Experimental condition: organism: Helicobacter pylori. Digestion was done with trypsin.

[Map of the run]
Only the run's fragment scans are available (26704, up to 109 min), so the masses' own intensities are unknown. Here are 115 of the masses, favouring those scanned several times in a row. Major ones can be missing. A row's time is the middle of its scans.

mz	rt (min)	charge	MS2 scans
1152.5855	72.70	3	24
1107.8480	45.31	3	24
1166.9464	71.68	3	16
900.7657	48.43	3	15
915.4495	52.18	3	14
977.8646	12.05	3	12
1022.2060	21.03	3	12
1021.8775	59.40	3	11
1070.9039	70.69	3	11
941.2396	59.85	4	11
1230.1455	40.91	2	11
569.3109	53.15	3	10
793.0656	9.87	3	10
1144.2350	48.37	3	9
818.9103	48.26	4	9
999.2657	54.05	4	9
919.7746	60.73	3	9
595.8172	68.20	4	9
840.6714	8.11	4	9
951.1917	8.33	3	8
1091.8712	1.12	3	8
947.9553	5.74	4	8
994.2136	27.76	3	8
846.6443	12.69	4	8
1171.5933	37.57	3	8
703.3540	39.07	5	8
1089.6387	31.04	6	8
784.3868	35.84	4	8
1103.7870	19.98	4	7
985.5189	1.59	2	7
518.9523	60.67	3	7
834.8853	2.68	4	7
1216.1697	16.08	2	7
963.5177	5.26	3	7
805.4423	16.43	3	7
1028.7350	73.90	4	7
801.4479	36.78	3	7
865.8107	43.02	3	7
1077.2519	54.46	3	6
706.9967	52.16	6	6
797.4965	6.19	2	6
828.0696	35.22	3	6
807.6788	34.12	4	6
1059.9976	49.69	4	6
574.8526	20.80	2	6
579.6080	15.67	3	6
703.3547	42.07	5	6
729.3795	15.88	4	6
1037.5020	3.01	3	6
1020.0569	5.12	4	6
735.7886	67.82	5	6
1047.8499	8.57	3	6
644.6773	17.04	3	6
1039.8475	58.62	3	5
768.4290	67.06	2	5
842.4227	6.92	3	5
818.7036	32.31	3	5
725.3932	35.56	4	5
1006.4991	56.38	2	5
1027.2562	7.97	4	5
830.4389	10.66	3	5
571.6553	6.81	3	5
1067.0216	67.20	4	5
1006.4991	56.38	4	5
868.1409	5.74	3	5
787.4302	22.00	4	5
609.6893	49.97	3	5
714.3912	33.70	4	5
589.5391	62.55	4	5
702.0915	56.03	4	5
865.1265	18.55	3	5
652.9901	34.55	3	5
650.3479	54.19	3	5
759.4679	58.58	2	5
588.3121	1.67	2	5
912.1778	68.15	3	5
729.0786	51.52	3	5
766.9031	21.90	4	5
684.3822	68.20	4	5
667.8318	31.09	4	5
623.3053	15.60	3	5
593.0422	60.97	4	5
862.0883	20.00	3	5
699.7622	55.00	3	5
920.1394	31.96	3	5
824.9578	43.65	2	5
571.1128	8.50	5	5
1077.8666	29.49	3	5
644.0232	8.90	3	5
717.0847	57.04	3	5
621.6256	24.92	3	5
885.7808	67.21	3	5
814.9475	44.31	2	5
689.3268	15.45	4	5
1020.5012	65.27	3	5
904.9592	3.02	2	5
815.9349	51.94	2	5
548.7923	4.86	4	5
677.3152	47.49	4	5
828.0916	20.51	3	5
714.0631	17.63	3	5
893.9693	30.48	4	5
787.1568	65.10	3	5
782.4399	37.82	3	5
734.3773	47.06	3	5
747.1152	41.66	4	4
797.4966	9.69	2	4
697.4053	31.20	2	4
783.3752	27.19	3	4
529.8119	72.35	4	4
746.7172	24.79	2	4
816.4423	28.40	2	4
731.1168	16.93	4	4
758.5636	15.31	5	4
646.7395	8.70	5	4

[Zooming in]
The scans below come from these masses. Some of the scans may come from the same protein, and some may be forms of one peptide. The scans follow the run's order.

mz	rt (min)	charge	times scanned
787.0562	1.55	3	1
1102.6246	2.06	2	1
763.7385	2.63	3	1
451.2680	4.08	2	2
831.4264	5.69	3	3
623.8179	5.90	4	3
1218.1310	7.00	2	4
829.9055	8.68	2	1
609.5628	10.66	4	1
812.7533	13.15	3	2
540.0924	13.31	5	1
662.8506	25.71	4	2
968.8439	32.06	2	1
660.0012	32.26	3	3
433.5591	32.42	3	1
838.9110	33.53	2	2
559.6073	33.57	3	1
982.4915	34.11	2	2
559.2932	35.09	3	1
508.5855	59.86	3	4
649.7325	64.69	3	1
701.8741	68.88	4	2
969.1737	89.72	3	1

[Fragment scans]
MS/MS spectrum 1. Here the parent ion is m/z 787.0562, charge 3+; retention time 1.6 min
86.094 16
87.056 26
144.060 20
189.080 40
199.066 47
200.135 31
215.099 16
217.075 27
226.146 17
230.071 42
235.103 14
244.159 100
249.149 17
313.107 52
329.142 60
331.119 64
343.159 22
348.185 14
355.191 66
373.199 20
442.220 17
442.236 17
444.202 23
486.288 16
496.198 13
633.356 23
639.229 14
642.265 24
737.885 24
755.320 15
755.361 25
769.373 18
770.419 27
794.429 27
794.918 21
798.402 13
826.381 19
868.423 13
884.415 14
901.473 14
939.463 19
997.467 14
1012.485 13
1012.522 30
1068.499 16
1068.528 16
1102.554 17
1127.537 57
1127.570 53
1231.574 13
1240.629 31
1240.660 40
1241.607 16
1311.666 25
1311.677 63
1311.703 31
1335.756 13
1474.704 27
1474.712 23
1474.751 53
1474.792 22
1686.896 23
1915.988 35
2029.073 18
Sequences that fit:
1) DTNLNDVLYAIDNQHFIEPK, firm, 99%
Marked peaks:
immonium L/I 86.09
immonium N 87.06
b3 331.12
internal LND 343.16
y3-H2O 355.19
b4 444.20
y4 486.29
y5 633.36
y12²⁺ 737.89
b7-NH3 755.32
y6 770.42
y15²⁺ 901.47
y8 1012.52
y9 1127.54
y10 1240.63
y11 1311.67
y12 1474.75
y14 1686.90
y16 1915.99
y17 2029.07

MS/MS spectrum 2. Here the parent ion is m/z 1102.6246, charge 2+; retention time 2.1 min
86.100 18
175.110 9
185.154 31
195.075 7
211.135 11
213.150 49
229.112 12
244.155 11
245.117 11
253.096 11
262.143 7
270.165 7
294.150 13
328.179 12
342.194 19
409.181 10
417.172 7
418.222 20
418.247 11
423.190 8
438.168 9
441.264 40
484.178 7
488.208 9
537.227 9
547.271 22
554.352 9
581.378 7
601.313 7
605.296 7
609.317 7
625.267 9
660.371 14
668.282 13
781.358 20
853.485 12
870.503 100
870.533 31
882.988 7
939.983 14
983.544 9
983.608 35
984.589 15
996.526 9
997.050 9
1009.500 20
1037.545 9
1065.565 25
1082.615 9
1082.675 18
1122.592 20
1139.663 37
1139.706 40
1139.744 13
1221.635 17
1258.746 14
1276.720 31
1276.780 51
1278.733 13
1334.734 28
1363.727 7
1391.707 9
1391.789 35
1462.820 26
Sequences that fit:
1) IVIDLMGADHGVLPIIEGVSR, good, 90%
Marked peaks:
internal DHGV 409.18
y4 418.25
b4 441.26
b5 554.35
y6 660.37
y8-NH3 853.49
y8 870.50
y18²⁺ 939.98
y19²⁺ 996.53
y20-NH3²⁺ 1037.55
y10 1082.68
y11 1139.66
b12 1221.64
y12-H2O 1258.75
y12 1276.72
b13 1334.73
y13 1391.79
y14 1462.82

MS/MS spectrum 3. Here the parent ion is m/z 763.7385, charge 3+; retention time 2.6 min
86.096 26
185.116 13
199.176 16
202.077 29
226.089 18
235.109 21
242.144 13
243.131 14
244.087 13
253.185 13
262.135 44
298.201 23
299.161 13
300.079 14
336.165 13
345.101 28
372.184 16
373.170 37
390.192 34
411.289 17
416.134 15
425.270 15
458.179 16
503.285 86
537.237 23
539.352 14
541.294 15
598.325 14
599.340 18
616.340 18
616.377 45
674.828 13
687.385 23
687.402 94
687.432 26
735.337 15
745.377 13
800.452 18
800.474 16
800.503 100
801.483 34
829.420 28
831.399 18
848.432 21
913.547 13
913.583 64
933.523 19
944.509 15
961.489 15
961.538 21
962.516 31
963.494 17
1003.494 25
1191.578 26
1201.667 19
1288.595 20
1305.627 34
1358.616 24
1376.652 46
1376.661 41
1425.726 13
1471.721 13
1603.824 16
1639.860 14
Sequences that fit:
1) SNTPHPTLLN[+0.9840]DNALLALLQDK, good, 90%
2) SNTPHPTLLNDN[+0.9840]ALLALLQDK, speculative, 5%
Marked peaks for the leading candidate:
immonium L/I 86.10
y2 262.14
y3-H2O 372.18
y3-NH3 373.17
y3 390.19
y4 503.29
b5 537.24
y5-NH3 599.34
y5 616.38
y6 687.40
b7 735.34
b14²⁺ 745.38
y7 800.47
b8-NH3 831.40
b8 848.43
y8 913.58
b11 1191.58
b12-NH3 1288.60
b12 1305.63
b13-H2O 1358.62
b13 1376.65
b14-H2O 1471.72

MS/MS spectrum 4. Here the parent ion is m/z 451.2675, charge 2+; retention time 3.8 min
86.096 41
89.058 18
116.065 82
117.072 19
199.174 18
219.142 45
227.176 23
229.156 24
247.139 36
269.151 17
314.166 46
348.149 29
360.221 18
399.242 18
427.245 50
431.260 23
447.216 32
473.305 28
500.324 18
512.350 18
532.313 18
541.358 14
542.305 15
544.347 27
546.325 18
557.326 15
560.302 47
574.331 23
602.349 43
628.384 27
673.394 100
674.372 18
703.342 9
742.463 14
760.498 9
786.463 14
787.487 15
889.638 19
Sequences that fit:
1) FVLLEALP, good, 90%
Marked peaks:
immonium L/I 86.10
a2 219.14
y2 229.16
b2 247.14
internal LEA 314.17
b3 360.22
b4 473.31
y5 542.31
b5 602.35
b6 673.39
b7 786.46

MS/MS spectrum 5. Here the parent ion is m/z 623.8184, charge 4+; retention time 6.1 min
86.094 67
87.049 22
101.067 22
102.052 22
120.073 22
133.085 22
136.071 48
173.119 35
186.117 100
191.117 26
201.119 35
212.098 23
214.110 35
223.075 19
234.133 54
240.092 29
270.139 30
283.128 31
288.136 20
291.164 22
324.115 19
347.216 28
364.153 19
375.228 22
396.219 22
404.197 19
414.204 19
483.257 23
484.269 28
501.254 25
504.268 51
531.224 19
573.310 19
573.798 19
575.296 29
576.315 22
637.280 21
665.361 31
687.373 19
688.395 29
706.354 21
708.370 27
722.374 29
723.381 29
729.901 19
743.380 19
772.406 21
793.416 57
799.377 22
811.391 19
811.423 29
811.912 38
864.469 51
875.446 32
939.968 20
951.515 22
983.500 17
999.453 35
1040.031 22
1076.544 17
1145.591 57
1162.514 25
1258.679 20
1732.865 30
Sequences that fit:
1) NVSLSIEQYEAIH[+57.0215]EAYQILSK, speculative, 35%
Marked peaks:
immonium L/I 86.09
internal YEA 364.15
b4-H2O 396.22
b5-H2O 483.26
y9²⁺ 573.31
y11²⁺ 665.36
b7 743.38
y20³⁺ 793.42
y13²⁺ 811.42
y14²⁺ 875.45
y15²⁺ 939.97
y8 951.52
y17²⁺ 1040.03
y9 1145.59
y10 1258.68
y14-NH3 1732.87

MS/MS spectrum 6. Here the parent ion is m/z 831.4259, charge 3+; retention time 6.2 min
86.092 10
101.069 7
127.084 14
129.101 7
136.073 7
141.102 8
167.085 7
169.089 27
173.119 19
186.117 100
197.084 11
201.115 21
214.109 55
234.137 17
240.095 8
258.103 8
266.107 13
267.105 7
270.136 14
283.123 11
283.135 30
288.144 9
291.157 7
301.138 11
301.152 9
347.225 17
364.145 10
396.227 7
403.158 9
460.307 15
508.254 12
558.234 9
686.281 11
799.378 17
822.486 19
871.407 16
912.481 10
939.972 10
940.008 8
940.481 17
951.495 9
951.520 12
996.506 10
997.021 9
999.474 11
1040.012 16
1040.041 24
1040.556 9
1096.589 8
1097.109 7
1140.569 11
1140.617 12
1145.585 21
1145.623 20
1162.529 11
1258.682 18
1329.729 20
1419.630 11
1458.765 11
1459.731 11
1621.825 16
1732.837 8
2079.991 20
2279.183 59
Sequences that fit:
1) NVSLSIEQYEAIH[+57.0215]EAYQILSK, good, 90%
Marked peaks:
b3-H2O 283.14
b3 301.15
y3 347.23
b4-H2O 396.23
y4 460.31
internal EAIH[+57.0215] 508.25
internal H[+57.0215]EAY 558.23
y7 822.49
b15²⁺ 871.41
y15²⁺ 939.97
y15²⁺ 13C 940.48
y8 951.52
y16²⁺ 996.51
y17²⁺ 1040.01
y9 1145.59
y10 1258.68
y11 1329.73
y12 1458.77
y13 1621.83
y14-NH3 1732.84
y19 2279.18

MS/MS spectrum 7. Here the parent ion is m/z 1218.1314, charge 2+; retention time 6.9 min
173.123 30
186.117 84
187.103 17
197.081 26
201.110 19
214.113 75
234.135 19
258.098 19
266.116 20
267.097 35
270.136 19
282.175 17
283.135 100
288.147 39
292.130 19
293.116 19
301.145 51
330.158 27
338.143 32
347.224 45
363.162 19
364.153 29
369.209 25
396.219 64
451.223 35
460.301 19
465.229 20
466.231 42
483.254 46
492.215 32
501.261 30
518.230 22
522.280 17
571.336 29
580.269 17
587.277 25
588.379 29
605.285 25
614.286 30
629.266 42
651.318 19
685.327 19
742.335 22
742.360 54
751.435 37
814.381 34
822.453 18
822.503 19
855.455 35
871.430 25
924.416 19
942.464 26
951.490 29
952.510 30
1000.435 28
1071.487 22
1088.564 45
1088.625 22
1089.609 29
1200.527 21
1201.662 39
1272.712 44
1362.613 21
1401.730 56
Against scan 6, this peptide measures about 57.01 Da lighter. Recurring here: that scan's b3 and y3. Moved by the same mass: that scan's y9 to 1088.56, y10 to 1201.66, y11 to 1272.71, y12 to 1401.73.
Sequences that fit:
1) NVSLSIEQYEAIHEAYQILSK, good, 90%
Marked peaks:
b3-H2O 283.14
b3 301.15
internal HEA 338.14
y3 347.22
internal AYQ 363.16
b4-H2O 396.22
b5-H2O 483.25
b5 501.26
y5-NH3 571.34
y5 588.38
y6 751.44
y7 822.45
y9 1088.56
y10 1201.66
y11 1272.71
y12 1401.73

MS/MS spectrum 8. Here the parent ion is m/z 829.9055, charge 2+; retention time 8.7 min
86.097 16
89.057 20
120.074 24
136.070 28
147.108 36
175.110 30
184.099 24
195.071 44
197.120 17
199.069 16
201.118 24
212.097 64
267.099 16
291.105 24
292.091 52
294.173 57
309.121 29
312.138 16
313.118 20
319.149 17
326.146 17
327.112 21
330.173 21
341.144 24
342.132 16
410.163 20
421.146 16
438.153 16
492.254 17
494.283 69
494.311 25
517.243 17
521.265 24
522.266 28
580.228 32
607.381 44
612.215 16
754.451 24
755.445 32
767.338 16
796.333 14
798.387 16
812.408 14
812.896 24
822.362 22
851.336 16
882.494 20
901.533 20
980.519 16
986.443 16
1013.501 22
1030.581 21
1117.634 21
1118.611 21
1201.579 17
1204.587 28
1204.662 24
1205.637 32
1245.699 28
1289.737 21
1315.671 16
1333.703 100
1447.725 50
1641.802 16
Sequences that fit:
1) NPNESSEFFISLFK, good, 90%
Marked peaks:
immonium L/I 86.10
b3-NH3 309.12
b3 326.15
b4-NH3 438.15
y5 607.38
b6-NH3 612.22
y6 754.45
y7 901.53
y8 1030.58
y11-H2O 1315.67
y12 1447.73

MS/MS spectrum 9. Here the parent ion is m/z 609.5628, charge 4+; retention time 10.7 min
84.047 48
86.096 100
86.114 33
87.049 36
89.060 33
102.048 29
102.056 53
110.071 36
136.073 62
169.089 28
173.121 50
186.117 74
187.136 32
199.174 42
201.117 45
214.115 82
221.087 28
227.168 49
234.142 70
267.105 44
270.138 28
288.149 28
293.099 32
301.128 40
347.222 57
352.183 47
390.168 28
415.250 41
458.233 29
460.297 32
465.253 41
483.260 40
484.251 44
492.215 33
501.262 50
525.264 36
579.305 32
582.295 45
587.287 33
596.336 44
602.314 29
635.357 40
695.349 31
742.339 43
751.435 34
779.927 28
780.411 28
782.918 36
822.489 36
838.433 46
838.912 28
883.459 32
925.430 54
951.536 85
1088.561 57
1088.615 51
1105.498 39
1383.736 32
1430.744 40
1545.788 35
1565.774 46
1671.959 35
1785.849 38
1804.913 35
Same neutral mass as scan 7, in a different charge state, but 4 min later. Shared peaks include that scan's b5, y3, y6 and y9.
Sequences that fit:
1) NVSLSIEQYEAIHEAYQILSK, good, 90%
Marked peaks:
immonium L/I 86.10
immonium H 110.07
immonium Y 136.07
b2 214.12
y2 234.14
internal SLS 288.15
y3 347.22
b5-H2O 483.26
b5 501.26
b6-H2O 596.34
y6 751.44
y9 1088.56

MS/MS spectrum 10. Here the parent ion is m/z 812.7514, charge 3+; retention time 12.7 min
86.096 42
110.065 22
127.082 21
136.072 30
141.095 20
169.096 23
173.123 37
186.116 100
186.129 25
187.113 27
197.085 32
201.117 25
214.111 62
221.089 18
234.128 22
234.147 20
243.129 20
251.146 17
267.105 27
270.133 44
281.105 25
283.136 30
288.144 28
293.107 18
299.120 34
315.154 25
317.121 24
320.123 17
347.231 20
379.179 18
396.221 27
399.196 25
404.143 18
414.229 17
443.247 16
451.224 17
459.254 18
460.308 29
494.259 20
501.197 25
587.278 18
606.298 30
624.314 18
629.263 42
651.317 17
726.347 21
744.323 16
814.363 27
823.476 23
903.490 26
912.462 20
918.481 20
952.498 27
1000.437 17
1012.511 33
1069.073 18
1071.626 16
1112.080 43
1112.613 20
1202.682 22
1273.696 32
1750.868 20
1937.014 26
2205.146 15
Sequences that fit:
1) NVSLSIEQYEAIHEAYQ[+0.9840]ILSK, tentative, 40%
Marked peaks:
immonium L/I 86.10
a2 186.13
y2 234.15
b3-H2O 283.14
y3 347.23
b4-H2O 396.22
b4 414.23
y4 460.31
y7 823.48
y8 952.50
y19²⁺ 1112.08
y11 1273.70
y19-H2O 2205.15

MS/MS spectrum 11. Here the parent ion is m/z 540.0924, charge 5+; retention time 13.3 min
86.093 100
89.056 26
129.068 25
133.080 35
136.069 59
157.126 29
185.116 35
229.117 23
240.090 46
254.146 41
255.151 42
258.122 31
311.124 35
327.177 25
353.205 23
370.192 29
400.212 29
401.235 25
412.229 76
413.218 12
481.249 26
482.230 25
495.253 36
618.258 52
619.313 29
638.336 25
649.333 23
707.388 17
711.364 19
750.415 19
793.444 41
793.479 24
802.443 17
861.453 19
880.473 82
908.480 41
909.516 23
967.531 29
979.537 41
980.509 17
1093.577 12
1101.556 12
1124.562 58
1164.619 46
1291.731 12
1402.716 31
Sequences that fit:
1) IASQIGSGLTGVLYVLDEPSIGLHEK, tentative, 60%
Marked peaks:
immonium L/I 86.09
b3-H2O 254.15
b4 400.21
y11²⁺ 619.31
y8 880.47

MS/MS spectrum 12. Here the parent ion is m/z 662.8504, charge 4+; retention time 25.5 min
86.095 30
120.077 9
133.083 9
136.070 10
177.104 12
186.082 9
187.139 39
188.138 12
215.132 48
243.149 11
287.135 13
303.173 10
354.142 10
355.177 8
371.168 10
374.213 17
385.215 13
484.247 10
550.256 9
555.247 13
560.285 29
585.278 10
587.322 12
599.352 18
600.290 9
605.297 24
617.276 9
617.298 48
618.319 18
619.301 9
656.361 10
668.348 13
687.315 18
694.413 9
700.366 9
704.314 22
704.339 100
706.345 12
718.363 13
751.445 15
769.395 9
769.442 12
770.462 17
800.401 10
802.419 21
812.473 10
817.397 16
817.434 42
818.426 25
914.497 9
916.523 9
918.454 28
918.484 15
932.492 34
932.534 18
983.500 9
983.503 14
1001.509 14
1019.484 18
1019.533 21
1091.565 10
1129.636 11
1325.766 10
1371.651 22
Sequences that fit:
1) TLIDVGLGYITLGQNATTLSGGEAQR, good, 90%
Marked peaks:
immonium L/I 86.10
internal NAT 287.14
y2 303.17
internal GQNA 371.17
y3 374.21
y5 560.29
b6 599.35
y6 617.30
y7-NH3 687.32
b7-H2O 694.41
y7 704.34
b8-H2O 751.45
b8 769.44
y8-NH3 800.40
y16²⁺ 802.42
b9-H2O 914.50
y9 918.45
b9 932.49
y10-H2O 1001.51
y14-H2O 1371.65

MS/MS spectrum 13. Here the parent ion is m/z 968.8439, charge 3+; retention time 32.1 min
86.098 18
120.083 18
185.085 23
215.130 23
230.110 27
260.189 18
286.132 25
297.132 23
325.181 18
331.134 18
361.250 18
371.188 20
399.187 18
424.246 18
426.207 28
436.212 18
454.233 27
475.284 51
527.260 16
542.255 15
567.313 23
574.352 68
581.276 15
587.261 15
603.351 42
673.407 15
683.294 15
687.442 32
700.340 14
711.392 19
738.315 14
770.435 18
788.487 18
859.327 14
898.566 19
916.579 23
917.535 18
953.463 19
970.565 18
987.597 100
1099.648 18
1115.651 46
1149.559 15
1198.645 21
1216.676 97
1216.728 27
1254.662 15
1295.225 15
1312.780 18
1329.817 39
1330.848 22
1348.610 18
Sequences that fit:
1) TTTSVIDTTNDAQNLLTQAQTIVNTLK, good, 90%
Marked peaks:
immonium L/I 86.10
y3 361.25
y4 475.28
y5 574.35
y6 687.44
b7-H2O 700.34
y14-NH3²⁺ 770.44
y7 788.49
y9-NH3 970.57
y9 987.60
y10 1115.65
y11 1216.68
b13 1348.61

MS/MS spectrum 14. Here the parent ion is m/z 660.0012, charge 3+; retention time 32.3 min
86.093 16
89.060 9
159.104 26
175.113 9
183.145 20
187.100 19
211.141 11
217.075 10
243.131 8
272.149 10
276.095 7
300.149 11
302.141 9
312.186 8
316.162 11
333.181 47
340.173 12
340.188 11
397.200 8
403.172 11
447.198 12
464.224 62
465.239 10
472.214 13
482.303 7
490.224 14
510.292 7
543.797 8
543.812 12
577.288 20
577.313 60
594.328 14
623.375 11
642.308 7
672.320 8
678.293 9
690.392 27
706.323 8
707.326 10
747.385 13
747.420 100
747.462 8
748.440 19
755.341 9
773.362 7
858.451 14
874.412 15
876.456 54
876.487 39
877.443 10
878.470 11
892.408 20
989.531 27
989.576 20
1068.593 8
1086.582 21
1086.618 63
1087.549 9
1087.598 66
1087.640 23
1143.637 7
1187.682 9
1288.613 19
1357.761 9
Sequences that fit:
1) SVDTSMGLTPLEGLIMGTR, firm, 99%
Marked peaks:
internal LE 243.13
y3-NH3 316.16
internal PLE 340.19
y4-NH3 447.20
y4 464.22
internal PLEGL 510.29
y10²⁺ 543.80
y5 577.31
y11²⁺ 594.33
internal PLEGLI 623.38
y6 690.39
y7 747.42
b8-H2O 773.36
y8-H2O 858.45
b9-H2O 874.41
y8 876.46
b9 892.41
y9 989.53
y10-H2O 1068.59
y10 1086.58
b13 1288.61
y13 1357.76

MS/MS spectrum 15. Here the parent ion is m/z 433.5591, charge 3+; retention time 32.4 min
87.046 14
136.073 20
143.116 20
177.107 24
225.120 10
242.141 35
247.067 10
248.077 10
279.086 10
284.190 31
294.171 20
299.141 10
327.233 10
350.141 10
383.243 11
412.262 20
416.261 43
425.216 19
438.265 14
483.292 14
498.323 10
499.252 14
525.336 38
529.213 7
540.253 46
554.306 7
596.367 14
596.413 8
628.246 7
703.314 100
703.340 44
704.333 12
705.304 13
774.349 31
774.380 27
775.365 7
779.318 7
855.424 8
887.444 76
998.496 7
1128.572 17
Sequences that fit:
1) GIIQIAYDMFK, good, 90%
Marked peaks:
a2 143.12
b4 412.26
y3 425.22
y8-H2O²⁺ 499.25
b5 525.34
y4 540.25
b6 596.37
y5 703.31
y6 774.35
y7 887.44
y9 1128.57

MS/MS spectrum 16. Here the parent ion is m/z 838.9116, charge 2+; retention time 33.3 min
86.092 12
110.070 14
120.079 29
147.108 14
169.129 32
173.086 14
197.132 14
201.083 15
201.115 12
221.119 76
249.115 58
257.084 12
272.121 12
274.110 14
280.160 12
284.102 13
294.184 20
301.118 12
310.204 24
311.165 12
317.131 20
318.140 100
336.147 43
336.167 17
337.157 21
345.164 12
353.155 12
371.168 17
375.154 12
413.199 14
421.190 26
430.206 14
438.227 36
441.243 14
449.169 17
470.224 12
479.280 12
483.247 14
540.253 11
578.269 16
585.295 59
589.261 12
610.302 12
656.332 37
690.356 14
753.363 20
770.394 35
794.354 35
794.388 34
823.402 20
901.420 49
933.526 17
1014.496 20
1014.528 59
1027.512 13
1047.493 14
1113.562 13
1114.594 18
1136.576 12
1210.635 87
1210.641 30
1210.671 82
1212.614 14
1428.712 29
Sequences that fit:
1) TFSMPVLMNAFGSFK, firm, 99%
Marked peaks:
immonium F 120.08
y2 294.18
b3-H2O 318.14
b3 336.15
internal LMNA 430.21
y4 438.23
y5 585.30
y6 656.33
y7-NH3 753.36
y7 770.39
y8 901.42
y9 1014.50
y10 1113.56
y11 1210.64
y13 1428.71

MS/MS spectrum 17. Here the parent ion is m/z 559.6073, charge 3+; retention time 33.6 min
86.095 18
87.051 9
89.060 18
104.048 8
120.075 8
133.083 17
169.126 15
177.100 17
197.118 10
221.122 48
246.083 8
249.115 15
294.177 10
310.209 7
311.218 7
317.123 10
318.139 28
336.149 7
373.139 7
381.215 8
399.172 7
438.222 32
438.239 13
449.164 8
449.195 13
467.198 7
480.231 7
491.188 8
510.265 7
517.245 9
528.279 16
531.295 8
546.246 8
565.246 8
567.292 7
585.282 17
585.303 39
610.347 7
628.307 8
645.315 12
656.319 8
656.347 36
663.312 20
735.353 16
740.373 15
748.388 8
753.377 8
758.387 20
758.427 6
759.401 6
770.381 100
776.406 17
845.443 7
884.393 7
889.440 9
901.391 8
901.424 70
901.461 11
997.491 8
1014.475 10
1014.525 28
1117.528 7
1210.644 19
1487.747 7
The same neutral mass as scan 16, in a different charge state and at about the same time. Shared peaks include that scan's b3, y2, y5, y6, y7, y8 and y11.
Sequences that fit:
1) TFSMPVLMNAFGSFK, firm, 99%
Marked peaks:
immonium L/I 86.10
y2 294.18
b3-H2O 318.14
b3 336.15
y3 381.22
y4 438.24
b4 467.20
b5-H2O 546.25
y5-H2O 567.29
y5 585.30
b6-H2O 645.32
y6 656.35
b6 663.31
b7-H2O 758.39
y7 770.38
b7 776.41
y8-NH3 884.39
b8-H2O 889.44
y8 901.42
y9-NH3 997.49
y9 1014.53
y11 1210.64

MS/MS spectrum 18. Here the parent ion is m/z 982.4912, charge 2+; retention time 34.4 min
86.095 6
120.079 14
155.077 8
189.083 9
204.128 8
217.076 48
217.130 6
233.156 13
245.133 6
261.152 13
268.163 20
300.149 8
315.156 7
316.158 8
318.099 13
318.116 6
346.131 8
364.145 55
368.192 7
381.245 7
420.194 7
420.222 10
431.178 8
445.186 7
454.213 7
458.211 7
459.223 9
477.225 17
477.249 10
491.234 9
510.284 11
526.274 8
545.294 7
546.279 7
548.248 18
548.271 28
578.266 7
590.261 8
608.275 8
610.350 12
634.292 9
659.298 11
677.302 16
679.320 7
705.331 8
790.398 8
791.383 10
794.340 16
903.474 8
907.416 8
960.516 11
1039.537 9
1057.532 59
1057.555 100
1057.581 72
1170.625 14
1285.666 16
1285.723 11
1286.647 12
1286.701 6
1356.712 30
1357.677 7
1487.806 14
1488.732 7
Sequences that fit:
1) SEFLMADIPGIIEGASEGK, firm, 99%
Marked peaks:
immonium L/I 86.10
immonium F 120.08
internal LM 245.13
b3 364.15
b4-H2O 459.22
b4 477.23
y6 548.27
b5-H2O 590.26
b5 608.28
y7-H2O 659.30
y7 677.30
b6 679.32
y8 790.40
b7 794.34
y9 903.47
b8 907.42
y10 960.52
y11-H2O 1039.54
y11 1057.56
y12 1170.63
y13 1285.67
y14 1356.71

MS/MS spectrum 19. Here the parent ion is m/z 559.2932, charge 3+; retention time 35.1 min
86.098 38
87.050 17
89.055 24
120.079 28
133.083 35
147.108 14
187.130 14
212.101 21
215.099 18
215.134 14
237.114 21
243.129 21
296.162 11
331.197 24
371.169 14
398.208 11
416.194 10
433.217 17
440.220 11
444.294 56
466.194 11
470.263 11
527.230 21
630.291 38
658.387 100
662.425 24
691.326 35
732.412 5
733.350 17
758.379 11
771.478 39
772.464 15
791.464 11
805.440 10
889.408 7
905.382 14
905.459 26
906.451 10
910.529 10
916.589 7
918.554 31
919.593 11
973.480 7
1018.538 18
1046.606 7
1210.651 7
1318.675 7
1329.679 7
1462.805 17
Sequences that fit:
1) VDPNGFQFLVDLGVR, good, 90%
Marked peaks:
immonium L/I 86.10
immonium F 120.08
b2 215.10
internal PNGF 416.19
y4 444.29
b5-NH3 466.19
b6 630.29
y6 658.39
internal PNGFQF 691.33
y7 771.48
y8 918.55
y9 1046.61

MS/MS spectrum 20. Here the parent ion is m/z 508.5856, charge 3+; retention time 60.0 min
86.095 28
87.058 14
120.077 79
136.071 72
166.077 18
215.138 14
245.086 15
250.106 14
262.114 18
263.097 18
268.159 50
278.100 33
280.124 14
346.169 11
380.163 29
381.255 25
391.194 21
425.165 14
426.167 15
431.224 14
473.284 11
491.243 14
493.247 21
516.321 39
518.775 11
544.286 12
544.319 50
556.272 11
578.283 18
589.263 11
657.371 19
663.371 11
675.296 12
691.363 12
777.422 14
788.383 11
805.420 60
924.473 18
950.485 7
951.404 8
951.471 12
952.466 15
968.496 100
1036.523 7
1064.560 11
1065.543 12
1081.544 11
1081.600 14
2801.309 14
Sequences that fit:
1) LPVAYFNYIYNF, good, 90%
Marked peaks:
immonium L/I 86.10
y2 280.12
b4 381.26
y3-NH3 426.17
a5 516.32
b5 544.32
y4 556.27
b7-NH3 788.38
b7 805.42
b8-H2O 950.49
b8-NH3 951.47
b8 968.50
b9-NH3 1064.56

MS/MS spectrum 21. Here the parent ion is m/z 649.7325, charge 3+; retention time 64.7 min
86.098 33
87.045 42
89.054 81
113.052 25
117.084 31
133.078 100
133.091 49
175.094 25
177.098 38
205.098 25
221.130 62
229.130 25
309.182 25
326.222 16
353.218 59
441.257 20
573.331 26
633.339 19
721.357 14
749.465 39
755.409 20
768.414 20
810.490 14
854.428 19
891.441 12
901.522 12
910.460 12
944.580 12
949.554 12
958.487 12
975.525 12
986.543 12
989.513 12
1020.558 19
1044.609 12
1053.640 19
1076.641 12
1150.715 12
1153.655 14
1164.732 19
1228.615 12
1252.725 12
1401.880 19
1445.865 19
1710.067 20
Sequences that fit: no confident match

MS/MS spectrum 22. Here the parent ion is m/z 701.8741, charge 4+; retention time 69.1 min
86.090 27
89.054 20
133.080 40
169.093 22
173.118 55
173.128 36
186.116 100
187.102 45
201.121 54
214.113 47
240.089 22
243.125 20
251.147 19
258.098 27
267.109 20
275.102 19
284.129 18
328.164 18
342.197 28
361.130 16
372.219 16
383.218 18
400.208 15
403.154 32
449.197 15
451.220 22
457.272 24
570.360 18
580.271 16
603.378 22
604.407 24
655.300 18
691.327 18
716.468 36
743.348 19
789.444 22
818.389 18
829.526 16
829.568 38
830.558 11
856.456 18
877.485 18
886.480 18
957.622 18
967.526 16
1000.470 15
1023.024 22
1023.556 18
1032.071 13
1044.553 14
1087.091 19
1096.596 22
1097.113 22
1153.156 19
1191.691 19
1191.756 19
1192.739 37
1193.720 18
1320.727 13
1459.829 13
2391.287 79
Sequences that fit:
1) NVSLSIEQYEAIHEAYQILSK[+57.0215]ALK, speculative, 25%
2) NVSLSIEQYEAIHEAYQILSKALK[+57.0215], speculative, 10%
Marked peaks for the leading candidate:
b3-NH3 284.13
y5 603.38
y6 716.47
y15-NH3²⁺ 877.49
y8 957.62
y16²⁺ 967.53
y17-NH3²⁺ 1023.02
y10 1191.69
y11 1320.73
y20 2391.29

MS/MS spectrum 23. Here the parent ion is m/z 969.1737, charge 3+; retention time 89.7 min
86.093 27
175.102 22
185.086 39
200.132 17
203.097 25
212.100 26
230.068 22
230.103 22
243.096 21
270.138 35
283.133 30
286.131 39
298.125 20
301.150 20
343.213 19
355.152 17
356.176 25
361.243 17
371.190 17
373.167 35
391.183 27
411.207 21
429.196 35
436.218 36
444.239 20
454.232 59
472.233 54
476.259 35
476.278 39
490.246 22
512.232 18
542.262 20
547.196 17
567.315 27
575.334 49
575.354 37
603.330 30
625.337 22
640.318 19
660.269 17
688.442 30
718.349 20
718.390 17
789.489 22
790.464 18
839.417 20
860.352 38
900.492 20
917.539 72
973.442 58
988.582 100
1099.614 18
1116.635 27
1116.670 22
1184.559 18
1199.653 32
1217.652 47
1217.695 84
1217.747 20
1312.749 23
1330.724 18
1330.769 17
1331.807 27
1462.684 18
Against scan 13, the neutral mass is about 0.99 Da heavier. Recurring here: scan 13's y3. Moved by the same mass: scan 13's y4 to 476.28, y5 to 575.33, y6 to 688.44, y7 to 789.49, y9 to 988.58.
Sequences that fit:
1) TTTSVIDTTNDAQNLLTQAQTIVN[+0.9840]TLK, firm, 98%
Marked peaks:
y3 361.24
b4-H2O 373.17
b4 391.18
b5-H2O 472.23
y4 476.28
b5 490.25
y5 575.33
b6 603.33
y6 688.44
b7 718.35
y7 789.49
y8-NH3 900.49
y8 917.54
y9 988.58
y10-NH3 1099.61
y10 1116.64
y11-H2O 1199.65
y11 1217.70
y12-H2O 1312.75
y12 1330.77
b14 1462.68

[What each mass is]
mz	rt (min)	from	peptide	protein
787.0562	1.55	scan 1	DTNLNDVLYAIDNQHFIEPK	ctkA
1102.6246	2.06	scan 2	IVIDLMGADHGVLPIIEGVSR	a variant or close relative of plsX
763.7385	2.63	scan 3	SNTPHPTLLN[+0.9840]DNALLALLQDK (site uncertain)	ubiD
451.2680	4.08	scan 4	FVLLEALP	obgE
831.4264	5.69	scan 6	NVSLSIEQYEAIH[+57.0215]EAYQILSK	hopQ
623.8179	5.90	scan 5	NVSLSIEQYEAIH[+57.0215]EAYQILSK (only a guess)	hopQ, if the peptide is right
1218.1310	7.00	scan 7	NVSLSIEQYEAIHEAYQILSK	hopQ
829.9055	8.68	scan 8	NPNESSEFFISLFK	a variant or close relative of glyS
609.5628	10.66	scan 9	NVSLSIEQYEAIHEAYQILSK	hopQ
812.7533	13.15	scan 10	NVSLSIEQYEAIHEAYQ[+0.9840]ILSK (only a guess)	hopQ, if the peptide is right
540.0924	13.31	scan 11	IASQIGSGLTGVLYVLDEPSIGLHEK (uncertain)	uvrA, if the peptide is right
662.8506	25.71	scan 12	TLIDVGLGYITLGQNATTLSGGEAQR	a variant or close relative of uvrA
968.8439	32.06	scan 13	TTTSVIDTTNDAQNLLTQAQTIVNTLK	hopQ
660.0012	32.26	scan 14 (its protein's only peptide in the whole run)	SVDTSMGLTPLEGLIMGTR	ackA (rests on one peptide)
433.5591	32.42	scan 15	GIIQIAYDMFK	uvrA
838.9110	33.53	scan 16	TFSMPVLMNAFGSFK	a variant or close relative of ubiD
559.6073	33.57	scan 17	TFSMPVLMNAFGSFK	a variant or close relative of ubiD
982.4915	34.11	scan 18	SEFLMADIPGIIEGASEGK	obgE
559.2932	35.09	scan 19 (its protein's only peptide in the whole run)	VDPNGFQFLVDLGVR	Outer membrane protein (A0ABD7CDY8) (rests on one peptide)
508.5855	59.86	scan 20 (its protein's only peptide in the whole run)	LPVAYFNYIYNF	Outer membrane protein (A0AAE7TR52) (rests on one peptide)
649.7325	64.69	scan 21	unlabelled	-
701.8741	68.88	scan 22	NVSLSIEQYEAIHEAYQILSK[+57.0215]ALK (only a guess)	hopQ, if the peptide is right
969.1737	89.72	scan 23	TTTSVIDTTNDAQNLLTQAQTIVN[+0.9840]TLK	hopQ

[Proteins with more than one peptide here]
- Scans 3, 16 and 17: 2 peptides of 3-octaprenyl-4-hydroxybenzoate carboxy-lyase (ubiD, A0AAD1G3T4) or of its close relatives.
- Scans 4 and 18: 2 peptides of GTPase Obg (obgE, A0AAE7TS67). These scans cover residues 204-222 and 353-360 of its 360 residues.
- Scans 6, 7, 9, 13 and 23: 2 peptides of HopQ (hopQ, Q3KRW4). These scans cover residues 175-195 and 229-255 of its 640 residues. Scans 5, 10 and 22 may belong here too.
- Scans 12 and 15: 2 peptides of UvrABC system protein A (uvrA, P56474) or of its close relatives. Scan 11 may belong here too.